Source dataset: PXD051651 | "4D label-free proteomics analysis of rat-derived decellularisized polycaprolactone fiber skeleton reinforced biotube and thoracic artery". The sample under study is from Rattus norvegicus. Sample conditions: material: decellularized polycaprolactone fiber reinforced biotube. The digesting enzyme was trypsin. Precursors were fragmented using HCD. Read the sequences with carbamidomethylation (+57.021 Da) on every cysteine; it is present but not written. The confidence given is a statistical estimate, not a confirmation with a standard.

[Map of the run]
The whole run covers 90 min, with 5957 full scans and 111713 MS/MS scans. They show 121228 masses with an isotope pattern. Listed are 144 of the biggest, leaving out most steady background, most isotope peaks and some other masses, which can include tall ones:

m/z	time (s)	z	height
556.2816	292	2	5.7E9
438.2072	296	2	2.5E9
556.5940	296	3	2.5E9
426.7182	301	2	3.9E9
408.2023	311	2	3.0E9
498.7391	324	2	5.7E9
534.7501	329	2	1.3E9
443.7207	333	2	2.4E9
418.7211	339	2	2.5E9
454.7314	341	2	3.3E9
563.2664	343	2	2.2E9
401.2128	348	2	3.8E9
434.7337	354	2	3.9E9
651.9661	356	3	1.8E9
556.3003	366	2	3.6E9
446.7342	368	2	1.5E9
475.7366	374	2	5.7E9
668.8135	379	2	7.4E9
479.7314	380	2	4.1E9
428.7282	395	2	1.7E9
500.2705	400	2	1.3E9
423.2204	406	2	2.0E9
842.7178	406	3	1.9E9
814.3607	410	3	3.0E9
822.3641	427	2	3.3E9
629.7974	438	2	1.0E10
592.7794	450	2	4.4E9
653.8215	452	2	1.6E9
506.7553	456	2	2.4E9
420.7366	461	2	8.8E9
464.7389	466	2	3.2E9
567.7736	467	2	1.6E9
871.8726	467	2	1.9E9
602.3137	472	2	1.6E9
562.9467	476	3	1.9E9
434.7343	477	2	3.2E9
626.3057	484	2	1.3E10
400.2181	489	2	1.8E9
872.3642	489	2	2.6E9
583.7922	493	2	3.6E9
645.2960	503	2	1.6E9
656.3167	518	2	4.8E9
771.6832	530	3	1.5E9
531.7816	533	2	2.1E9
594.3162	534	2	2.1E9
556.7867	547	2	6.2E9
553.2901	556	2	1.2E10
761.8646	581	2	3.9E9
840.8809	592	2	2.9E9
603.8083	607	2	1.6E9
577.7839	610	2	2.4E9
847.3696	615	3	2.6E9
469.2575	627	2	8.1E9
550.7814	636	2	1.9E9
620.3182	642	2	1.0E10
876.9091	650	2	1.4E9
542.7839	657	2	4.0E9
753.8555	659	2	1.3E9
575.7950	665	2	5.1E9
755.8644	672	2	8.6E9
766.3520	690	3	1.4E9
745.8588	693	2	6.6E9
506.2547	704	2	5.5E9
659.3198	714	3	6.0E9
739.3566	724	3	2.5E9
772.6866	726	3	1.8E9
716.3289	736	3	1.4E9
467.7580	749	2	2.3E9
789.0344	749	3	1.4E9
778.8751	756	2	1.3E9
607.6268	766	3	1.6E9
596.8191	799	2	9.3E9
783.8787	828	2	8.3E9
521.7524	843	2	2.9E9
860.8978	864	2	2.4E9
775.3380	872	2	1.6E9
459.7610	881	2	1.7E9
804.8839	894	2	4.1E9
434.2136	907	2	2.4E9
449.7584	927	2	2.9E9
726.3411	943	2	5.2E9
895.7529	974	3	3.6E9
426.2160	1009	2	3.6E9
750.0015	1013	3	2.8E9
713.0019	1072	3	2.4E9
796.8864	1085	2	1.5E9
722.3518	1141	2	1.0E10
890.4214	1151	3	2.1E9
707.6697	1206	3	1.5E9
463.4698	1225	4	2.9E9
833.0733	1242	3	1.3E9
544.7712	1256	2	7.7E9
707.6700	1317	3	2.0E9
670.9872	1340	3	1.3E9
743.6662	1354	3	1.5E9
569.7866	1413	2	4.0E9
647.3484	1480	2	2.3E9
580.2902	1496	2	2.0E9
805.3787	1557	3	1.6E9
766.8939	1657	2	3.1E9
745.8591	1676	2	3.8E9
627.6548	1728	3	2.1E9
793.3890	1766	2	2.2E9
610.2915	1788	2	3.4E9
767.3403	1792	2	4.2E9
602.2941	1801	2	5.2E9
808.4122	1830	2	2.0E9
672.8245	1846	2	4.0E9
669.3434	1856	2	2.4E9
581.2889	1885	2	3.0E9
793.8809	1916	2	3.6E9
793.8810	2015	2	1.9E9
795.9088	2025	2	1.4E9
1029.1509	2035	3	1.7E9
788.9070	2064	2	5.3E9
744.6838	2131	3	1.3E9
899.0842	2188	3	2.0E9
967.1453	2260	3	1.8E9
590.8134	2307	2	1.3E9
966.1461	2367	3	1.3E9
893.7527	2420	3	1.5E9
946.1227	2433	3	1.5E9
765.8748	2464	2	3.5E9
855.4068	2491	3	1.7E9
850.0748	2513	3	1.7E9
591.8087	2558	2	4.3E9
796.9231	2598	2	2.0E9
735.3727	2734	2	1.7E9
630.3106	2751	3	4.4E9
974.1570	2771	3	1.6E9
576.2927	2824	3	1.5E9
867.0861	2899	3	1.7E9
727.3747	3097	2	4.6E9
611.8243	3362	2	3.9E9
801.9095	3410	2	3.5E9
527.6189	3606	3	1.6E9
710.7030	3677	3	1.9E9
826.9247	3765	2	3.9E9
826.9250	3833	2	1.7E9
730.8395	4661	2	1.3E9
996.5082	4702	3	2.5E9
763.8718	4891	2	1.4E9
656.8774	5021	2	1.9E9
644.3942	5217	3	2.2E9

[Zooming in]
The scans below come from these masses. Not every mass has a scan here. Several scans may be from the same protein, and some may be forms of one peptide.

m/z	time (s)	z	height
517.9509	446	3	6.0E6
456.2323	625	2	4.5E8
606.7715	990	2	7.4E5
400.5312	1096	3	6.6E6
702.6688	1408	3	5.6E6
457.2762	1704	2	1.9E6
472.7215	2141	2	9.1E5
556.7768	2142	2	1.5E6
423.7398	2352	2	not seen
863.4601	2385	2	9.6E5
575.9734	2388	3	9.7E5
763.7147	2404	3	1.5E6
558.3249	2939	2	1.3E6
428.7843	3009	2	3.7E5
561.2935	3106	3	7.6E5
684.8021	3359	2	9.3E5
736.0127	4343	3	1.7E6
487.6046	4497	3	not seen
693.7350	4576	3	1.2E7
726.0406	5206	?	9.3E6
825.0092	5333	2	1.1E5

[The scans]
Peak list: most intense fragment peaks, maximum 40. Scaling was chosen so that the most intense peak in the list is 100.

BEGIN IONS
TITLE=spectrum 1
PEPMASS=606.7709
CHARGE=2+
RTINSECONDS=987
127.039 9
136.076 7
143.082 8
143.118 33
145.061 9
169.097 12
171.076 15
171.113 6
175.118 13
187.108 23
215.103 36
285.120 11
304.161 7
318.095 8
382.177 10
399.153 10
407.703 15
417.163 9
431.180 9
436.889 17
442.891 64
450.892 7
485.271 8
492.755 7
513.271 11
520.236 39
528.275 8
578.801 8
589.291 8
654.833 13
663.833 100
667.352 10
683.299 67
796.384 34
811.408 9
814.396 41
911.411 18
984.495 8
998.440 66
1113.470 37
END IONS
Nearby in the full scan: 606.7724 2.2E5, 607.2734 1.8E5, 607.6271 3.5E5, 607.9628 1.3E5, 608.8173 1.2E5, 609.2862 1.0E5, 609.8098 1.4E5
Proposed peptide: VDSDLYSEER, probability 99%
Fragment assignments: Imm-Y at 136.076 | y1 at 175.118 | a2 at 187.108 | b2 at 215.103 | y2 at 304.161 | internal DSD at 318.095 | b4-H2O at 399.153 | b4 at 417.163 | internal DSDL at 431.180 | y4 at 520.236 | y5 at 683.299 | y6 at 796.384 | y7 at 911.411 | y8 at 998.440 | y9 at 1113.470

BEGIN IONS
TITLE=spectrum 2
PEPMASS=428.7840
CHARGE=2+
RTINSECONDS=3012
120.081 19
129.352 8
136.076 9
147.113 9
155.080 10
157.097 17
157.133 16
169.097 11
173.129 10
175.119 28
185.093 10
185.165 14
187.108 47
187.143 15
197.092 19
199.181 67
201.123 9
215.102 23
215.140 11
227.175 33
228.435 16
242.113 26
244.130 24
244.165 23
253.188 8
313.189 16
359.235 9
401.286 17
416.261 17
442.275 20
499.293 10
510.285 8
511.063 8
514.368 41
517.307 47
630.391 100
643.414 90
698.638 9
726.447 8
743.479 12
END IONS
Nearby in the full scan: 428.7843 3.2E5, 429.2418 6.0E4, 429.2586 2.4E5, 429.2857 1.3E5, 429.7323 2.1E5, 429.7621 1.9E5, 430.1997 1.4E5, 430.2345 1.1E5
Proposed peptide: LLLTGAIR, probability 99%
Fragment assignments: y1 at 175.119 | a2 at 199.181 | b2 at 227.175 | y3 at 359.235 | y4 at 416.261 | y5-H2O at 499.293 | y5 at 517.307 | y6 at 630.391 | y7-NH3 at 726.447 | y7 at 743.479

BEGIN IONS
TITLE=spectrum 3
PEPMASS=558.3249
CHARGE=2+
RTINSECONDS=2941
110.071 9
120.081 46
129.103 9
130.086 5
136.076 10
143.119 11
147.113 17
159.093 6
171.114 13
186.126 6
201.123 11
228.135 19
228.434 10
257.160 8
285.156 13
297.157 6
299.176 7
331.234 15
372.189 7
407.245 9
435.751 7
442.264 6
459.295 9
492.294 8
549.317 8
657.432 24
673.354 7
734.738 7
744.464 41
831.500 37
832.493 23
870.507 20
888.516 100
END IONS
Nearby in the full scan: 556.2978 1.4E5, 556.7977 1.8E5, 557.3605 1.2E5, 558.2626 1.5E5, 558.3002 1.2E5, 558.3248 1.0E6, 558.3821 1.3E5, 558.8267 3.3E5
Proposed peptide: GGLGSSVVQALK, probability 99%
Fragment assignments: y1-H2O at 129.103 | y1-NH3 at 130.086 | internal GL-CO at 143.119 | y1 at 147.113 | internal GL at 171.114 | b3 at 228.135 | a4 at 257.160 | b4 at 285.156 | y3 at 331.234 | b5 at 372.189 | y8-H2O(2+) at 407.245 | y4-NH3 at 442.264 | y4 at 459.295 | y10-H2O(2+) at 492.294 | prec-H2O(2+) at 549.317 | y6 at 657.432 | y7 at 744.464 | y8 at 831.500 | y9-H2O at 870.507 | y9 at 888.516

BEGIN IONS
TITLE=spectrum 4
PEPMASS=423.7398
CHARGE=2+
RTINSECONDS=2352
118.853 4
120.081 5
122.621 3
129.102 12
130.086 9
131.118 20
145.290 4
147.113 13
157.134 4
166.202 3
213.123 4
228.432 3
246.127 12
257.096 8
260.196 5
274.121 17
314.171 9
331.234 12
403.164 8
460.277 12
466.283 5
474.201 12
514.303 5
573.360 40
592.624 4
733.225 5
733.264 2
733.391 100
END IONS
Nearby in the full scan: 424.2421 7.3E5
Proposed peptide: ICLEALK, probability 99%
Fragment assignments: y1-H2O at 129.102 | y1-NH3 at 130.086 | y1 at 147.113 | a2 at 246.127 | y2 at 260.196 | b2 at 274.121 | internal LEA at 314.171 | y3 at 331.234 | internal CLE at 403.164 | y4 at 460.277 | internal CLEA at 474.201 | y5 at 573.360 | y6 at 733.391

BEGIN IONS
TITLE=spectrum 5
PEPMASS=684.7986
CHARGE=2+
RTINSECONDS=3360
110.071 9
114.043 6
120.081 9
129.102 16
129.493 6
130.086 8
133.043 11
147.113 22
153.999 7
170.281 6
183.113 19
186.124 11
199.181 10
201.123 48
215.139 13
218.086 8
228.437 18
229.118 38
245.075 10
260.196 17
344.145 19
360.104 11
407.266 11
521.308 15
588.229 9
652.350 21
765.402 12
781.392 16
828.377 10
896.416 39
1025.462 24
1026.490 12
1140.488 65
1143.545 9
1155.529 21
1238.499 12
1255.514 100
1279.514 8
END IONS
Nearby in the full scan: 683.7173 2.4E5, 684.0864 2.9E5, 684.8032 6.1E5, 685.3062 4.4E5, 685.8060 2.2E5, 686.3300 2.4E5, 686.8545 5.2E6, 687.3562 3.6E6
Proposed peptide: IDDEDEMNFLK, probability 90%
Fragment assignments: Imm-F at 120.081 | y1-H2O at 129.102 | y1-NH3 at 130.086 | y1 at 147.113 | a2 at 201.123 | b2 at 229.118 | internal DE at 245.075 | y2 at 260.196 | b3 at 344.145 | internal DDE at 360.104 | y3 at 407.266 | y4 at 521.308 | y5 at 652.350 | y6 at 781.392 | y7 at 896.416 | y8 at 1025.462 | y9 at 1140.488 | y10-NH3 at 1238.499 | y10 at 1255.514

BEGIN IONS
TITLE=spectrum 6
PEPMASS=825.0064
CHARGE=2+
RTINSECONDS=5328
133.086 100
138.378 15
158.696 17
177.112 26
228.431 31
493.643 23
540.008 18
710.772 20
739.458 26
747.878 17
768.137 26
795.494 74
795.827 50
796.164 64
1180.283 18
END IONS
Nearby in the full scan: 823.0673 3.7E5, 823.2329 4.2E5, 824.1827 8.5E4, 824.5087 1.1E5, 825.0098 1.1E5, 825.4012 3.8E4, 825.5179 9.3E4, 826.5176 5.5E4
Proposed peptide: unknown

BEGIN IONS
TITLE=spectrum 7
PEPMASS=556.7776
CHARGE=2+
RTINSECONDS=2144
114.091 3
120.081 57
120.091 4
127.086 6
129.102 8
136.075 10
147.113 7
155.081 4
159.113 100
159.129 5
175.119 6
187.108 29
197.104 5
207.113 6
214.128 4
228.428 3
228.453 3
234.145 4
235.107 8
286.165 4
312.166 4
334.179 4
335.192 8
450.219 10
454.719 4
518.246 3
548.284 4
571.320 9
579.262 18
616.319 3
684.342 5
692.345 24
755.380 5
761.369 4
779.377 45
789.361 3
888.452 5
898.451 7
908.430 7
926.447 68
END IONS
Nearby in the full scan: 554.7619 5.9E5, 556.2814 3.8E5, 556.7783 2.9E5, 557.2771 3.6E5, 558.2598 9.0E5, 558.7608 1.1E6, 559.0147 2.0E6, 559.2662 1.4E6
Proposed peptide: SVFSIEDTSK, probability 99%
Fragment assignments: Imm-F at 120.081 | y1-H2O at 129.102 | y1 at 147.113 | a2 at 159.113 | b2 at 187.108 | internal FS-CO at 207.113 | y2 at 234.145 | internal FS at 235.107 | b3 at 334.179 | y3 at 335.192 | y4 at 450.219 | y8-H2O(2+) at 454.719 | y5 at 579.262 | y6 at 692.345 | y7-H2O at 761.369 | y7 at 779.377 | y8-H2O at 908.430 | y8 at 926.447

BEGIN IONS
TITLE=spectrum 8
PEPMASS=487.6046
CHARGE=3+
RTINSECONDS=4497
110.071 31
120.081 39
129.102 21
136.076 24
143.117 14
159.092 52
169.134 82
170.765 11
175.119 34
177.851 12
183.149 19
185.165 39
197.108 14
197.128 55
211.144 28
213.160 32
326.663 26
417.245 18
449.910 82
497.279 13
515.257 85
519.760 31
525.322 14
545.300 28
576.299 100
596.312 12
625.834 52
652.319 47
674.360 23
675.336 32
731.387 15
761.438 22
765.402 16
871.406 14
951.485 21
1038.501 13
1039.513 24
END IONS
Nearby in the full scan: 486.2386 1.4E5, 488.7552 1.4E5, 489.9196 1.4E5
Proposed peptide: IPVLSWIHPENR, probability 99%
Fragment assignments: Imm-H at 110.071 | Imm-W at 159.092 | internal PV-CO at 169.134 | y1 at 175.119 | a2 at 183.149 | internal VL-CO at 185.165 | internal PV at 197.128 | b2 at 211.144 | internal VL at 213.160 | y5(2+) at 326.663 | y11(3+) at 449.910 | y4 at 515.257 | y8(2+) at 519.760 | y9(2+) at 576.299 | y10(2+) at 625.834 | y5 at 652.319 | y11(2+) at 674.360 | y6 at 765.402 | y7 at 951.485 | y8 at 1038.501

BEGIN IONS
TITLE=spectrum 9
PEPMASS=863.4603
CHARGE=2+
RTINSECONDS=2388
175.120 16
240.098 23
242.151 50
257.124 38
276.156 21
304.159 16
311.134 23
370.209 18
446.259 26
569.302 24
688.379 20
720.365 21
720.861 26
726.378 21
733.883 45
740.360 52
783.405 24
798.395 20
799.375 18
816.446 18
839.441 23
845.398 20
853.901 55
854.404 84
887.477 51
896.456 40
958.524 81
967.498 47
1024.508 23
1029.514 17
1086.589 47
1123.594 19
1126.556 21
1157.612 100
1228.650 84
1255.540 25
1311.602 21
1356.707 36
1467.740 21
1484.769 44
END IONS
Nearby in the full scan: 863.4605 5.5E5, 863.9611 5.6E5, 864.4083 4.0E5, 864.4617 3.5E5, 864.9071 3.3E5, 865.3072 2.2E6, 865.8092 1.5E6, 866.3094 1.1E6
Proposed peptide: LQQQAAQAAQELAVEK, probability 99%
Fragment assignments: b2 at 242.151 | internal QQ at 257.124 | y2 at 276.156 | b3 at 370.209 | y4 at 446.259 | b5 at 569.302 | y6 at 688.379 | y14-H2O(2+) at 733.883 | y15-NH3(2+) at 798.395 | y7 at 816.446 | b8 at 839.441 | y8 at 887.477 | y9 at 958.524 | y10 at 1086.589 | y11 at 1157.612 | y12 at 1228.650 | y13 at 1356.707 | y14-NH3 at 1467.740 | y14 at 1484.769

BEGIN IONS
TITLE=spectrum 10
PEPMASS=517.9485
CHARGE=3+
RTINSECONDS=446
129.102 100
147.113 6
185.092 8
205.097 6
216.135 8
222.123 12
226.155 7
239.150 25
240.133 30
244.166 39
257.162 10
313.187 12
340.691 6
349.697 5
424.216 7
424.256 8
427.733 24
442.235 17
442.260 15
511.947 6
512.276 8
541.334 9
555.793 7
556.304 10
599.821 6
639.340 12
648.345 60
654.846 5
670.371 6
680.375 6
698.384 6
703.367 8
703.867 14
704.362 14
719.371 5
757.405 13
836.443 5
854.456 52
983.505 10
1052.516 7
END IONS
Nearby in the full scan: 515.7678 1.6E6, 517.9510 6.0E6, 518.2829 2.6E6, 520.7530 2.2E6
Proposed peptide: KQPSKEPSEVPTPK, probability 99%
Fragment assignments: y1-H2O at 129.102 | y1 at 147.113 | internal PS at 185.092 | internal SK at 216.135 | y2-H2O at 226.155 | b2-H2O at 239.150 | b2-NH3 at 240.133 | y2 at 244.166 | b2 at 257.162 | internal PSK at 313.187 | b6-H2O(2+) at 340.691 | b6(2+) at 349.697 | b4-NH3 at 424.216 | y4-H2O at 424.256 | y8(2+) at 427.733 | y4 at 442.260 | prec-H2O(3+) at 511.947 | prec-NH3(3+) at 512.276 | y5 at 541.334 | b10(2+) at 555.793 | y10(2+) at 556.304 | y11(2+) at 599.821 | y12-H2O(2+) at 639.340 | y12(2+) at 648.345 | b12(2+) at 654.846 | y6 at 670.371 | b6-H2O at 680.375 | b6 at 698.384 | b13(2+) at 703.367 | y13-NH3(2+) at 703.867 | y7 at 757.405 | y8-H2O at 836.443 | y8 at 854.456 | y9 at 983.505

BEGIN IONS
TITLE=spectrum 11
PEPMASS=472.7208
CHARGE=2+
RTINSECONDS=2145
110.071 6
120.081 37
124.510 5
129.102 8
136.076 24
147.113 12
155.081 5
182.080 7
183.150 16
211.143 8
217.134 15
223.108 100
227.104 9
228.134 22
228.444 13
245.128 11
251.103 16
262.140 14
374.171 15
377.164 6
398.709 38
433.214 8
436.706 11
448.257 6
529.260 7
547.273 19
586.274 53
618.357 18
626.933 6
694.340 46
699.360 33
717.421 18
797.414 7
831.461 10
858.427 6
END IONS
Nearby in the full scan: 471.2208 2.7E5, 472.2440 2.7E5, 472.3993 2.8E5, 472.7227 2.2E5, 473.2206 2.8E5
Proposed peptide: SYFGLDDK, probability 99%
Fragment assignments: Imm-F at 120.081 | y1-H2O at 129.102 | Imm-Y at 136.076 | y1 at 147.113 | a2 at 223.108 | b2 at 251.103 | y2 at 262.140 | y3 at 377.164 | y5-H2O at 529.260 | y5 at 547.273 | y6 at 694.340

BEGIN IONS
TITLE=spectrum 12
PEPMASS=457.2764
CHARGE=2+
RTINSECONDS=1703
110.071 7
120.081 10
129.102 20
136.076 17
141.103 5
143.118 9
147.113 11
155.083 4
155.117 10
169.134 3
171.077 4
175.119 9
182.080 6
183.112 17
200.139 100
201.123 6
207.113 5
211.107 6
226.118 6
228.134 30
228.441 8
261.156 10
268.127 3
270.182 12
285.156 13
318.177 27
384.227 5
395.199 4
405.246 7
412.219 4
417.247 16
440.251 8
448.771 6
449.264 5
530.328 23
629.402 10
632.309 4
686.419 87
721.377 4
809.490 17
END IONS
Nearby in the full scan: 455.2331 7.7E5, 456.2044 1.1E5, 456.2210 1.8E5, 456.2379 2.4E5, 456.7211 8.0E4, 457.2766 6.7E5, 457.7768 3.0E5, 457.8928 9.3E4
Proposed peptide: NLGVIVGNK, probability 99%
Fragment assignments: y1-H2O at 129.102 | y1 at 147.113 | a2 at 200.139 | b2-NH3 at 211.107 | b2 at 228.134 | y2 at 261.156 | b3-NH3 at 268.127 | internal LGV at 270.182 | b3 at 285.156 | y3 at 318.177 | b4 at 384.227 | y4 at 417.247 | prec-NH3(2+) at 448.771 | y5 at 530.328 | y6 at 629.402 | y7 at 686.419

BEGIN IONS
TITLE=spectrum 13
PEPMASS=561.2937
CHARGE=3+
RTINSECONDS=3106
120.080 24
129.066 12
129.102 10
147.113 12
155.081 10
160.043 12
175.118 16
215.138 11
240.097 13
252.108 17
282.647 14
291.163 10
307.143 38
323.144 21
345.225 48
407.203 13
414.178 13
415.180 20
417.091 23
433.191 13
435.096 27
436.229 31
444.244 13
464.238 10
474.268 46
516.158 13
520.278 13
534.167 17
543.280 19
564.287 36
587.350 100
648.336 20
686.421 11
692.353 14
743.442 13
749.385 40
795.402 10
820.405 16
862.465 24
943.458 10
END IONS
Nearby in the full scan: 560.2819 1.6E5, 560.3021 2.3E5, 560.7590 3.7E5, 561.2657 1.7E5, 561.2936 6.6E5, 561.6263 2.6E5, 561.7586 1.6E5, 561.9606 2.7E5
Proposed peptide: NHALQQQLTQLMEK, probability 99%
Fragment assignments: y1-H2O at 129.102 | y1 at 147.113 | b2 at 252.108 | b5(2+) at 282.647 | b3 at 323.144 | b4 at 436.229 | y4 at 520.278 | b5 at 564.287 | y5 at 648.336 | b6 at 692.353 | y6 at 749.385 | b7 at 820.405 | y7 at 862.465

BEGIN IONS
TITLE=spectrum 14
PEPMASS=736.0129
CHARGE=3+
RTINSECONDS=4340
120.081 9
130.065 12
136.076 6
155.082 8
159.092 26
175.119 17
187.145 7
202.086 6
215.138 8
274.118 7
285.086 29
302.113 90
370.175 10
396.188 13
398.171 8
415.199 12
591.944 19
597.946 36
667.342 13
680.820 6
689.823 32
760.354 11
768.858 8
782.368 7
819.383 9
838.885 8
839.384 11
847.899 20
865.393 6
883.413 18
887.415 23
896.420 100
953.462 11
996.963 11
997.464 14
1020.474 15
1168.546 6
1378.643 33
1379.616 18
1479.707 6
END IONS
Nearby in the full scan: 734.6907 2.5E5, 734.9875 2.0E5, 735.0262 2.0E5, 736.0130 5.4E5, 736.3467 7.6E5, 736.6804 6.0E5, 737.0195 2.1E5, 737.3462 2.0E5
Proposed peptide: WDLPGTGTPNFHTDTYLDR, probability 99%
Fragment assignments: Imm-F at 120.081 | Imm-Y at 136.076 | internal PG at 155.082 | Imm-W at 159.092 | y1 at 175.119 | a2 at 274.118 | b2 at 302.113 | internal GTPN at 370.175 | b3 at 415.199 | y16(3+) at 597.946 | y5 at 667.342 | y11-H2O(2+) at 680.820 | y11(2+) at 689.823 | y13(2+) at 768.858 | y6 at 782.368 | y14(2+) at 819.383 | y15-H2O(2+) at 838.885 | y15-NH3(2+) at 839.384 | y15(2+) at 847.899 | y7 at 883.413 | y16-H2O(2+) at 887.415 | y16(2+) at 896.420 | y8 at 1020.474 | b11-H2O at 1168.546 | y11 at 1378.643

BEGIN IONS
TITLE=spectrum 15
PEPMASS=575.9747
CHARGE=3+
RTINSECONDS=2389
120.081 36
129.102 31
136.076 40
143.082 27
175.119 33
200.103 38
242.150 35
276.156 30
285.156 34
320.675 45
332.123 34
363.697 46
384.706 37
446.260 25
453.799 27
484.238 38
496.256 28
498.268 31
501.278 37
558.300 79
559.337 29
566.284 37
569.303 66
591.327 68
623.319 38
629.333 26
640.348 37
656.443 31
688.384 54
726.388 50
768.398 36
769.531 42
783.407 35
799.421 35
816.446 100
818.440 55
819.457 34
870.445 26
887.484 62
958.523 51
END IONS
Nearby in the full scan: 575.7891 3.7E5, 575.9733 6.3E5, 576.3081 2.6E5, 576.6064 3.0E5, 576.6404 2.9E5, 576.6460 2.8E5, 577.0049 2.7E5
Same neutral mass as scan 9, at another charge and at about the same time. The peaks in common include scan 9's b2, b5, y2, y4, y6, y7, y8 and y9.
Proposed peptide: LQQQAAQAAQELAVEK, probability 99%
Fragment assignments: y1-H2O at 129.102 | b2 at 242.150 | y2 at 276.156 | y4 at 446.260 | b4 at 498.268 | y5 at 559.337 | b5 at 569.303 | b6-NH3 at 623.319 | b6 at 640.348 | y6 at 688.384 | b7 at 768.398 | y7-NH3 at 799.421 | y7 at 816.446 | y8-NH3 at 870.445 | y8 at 887.484 | y9 at 958.523

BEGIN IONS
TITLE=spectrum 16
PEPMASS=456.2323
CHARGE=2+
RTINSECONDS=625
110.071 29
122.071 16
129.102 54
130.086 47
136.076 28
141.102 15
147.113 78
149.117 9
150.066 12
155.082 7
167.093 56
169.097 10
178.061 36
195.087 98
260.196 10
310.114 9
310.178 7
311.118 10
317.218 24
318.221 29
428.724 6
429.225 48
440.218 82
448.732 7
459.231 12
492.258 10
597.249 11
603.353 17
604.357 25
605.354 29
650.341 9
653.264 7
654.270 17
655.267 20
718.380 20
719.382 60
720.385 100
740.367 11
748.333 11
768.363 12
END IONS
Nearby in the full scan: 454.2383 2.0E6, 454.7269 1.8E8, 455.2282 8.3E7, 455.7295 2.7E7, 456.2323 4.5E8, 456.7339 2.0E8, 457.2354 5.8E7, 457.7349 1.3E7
Proposed peptide: no peptide assigned

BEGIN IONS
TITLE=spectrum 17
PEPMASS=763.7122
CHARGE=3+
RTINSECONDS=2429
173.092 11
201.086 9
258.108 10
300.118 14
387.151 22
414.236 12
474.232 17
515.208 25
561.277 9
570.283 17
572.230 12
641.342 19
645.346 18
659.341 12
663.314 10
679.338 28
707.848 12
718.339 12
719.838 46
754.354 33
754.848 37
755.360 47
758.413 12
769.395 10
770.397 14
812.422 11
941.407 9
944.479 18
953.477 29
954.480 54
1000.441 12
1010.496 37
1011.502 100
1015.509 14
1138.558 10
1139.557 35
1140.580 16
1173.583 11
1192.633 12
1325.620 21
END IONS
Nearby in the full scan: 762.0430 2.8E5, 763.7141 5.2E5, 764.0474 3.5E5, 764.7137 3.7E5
Proposed peptide: no confident match

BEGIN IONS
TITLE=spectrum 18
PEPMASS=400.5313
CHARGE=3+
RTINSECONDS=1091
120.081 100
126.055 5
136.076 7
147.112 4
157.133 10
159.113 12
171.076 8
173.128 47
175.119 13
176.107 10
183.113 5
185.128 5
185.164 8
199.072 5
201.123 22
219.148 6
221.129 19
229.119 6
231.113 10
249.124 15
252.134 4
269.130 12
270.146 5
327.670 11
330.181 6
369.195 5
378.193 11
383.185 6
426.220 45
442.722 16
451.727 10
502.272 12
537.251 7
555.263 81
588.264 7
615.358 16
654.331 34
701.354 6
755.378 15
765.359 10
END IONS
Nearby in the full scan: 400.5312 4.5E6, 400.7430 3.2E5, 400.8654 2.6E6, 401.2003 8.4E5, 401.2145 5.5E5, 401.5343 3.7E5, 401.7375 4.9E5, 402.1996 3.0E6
Proposed peptide: ES[-18.0106]VFTVEGGHR, probability 55% or E[-18.0106]SVFTVEGGHR, probability 30%
Localization is not certain.
Fragment assignments (first sequence): Imm-F at 120.081 | a2 at 171.076 | internal TV-CO at 173.128 | y1 at 175.119 | internal TV-H2O at 183.113 | b2 at 199.072 | internal TV at 201.123 | internal FT-CO at 221.129 | internal VE at 229.119 | internal FT-H2O at 231.113 | internal FT at 249.124 | y5-H2O(2+) at 269.130 | a3 at 270.146 | y6(2+) at 327.670 | y3 at 369.195 | y7(2+) at 378.193 | y4 at 426.220 | y8-H2O(2+) at 442.722 | y8(2+) at 451.727 | y5-H2O at 537.251 | y5 at 555.263 | y6 at 654.331 | y7 at 755.378

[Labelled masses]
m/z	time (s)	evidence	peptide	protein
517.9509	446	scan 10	KQPSKEPSEVPTPK	Hmga1
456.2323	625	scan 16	unlabelled	-
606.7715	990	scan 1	VDSDLYSEER	Ifi47
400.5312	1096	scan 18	ES[-18.0106]VFTVEGGHR (site uncertain)	Phb2
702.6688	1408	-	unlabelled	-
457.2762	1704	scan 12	NLGVIVGNK	Sp100
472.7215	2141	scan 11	SYFGLDDK	Ifi47
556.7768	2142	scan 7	SVFSIEDTSK	Sp100
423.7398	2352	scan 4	ICLEALK	Ifi47
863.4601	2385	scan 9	LQQQAAQAAQELAVEK	Eea1
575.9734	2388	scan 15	LQQQAAQAAQELAVEK	Eea1
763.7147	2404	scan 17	unlabelled	-
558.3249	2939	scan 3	GGLGSSVVQALK	Ifi47
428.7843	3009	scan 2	LLLTGAIR	Mtm1
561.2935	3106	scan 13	NHALQQQLTQLMEK	Eea1
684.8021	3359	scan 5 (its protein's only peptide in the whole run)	IDDEDEMNFLK	Klra2 (rests on one peptide)
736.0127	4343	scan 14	WDLPGTGTPNFHTDTYLDR	Ifi47
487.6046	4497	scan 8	IPVLSWIHPENR	Mtm1
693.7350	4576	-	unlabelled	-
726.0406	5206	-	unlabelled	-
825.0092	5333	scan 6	unlabelled	-

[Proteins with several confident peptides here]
- Scans 1, 3, 4, 11 and 14: 5 peptides of Interferon gamma inducible protein, isoform CRA_a (Ifi47, A6HDU9). These scans cover residues 142-160, 202-211, 299-305, 335-342 and 392-403 of its 432 residues.
- Scans 2 and 8: 2 peptides of Myotubularin (Mtm1, Q6AXQ4). These scans cover residues 225-236 and 352-359 of its 602 residues.
- Scans 7 and 12: 2 peptides of SP100 nuclear antigen (Sp100, A0A8I6GKN6). These scans cover residues 727-735 and 742-751 of its 763 residues.
- Scans 9, 13 and 15: 2 peptides of Early endosome antigen 1 (Eea1, A0A8I6AIN6). These scans cover residues 717-730 and 1143-1158 of its 1558 residues.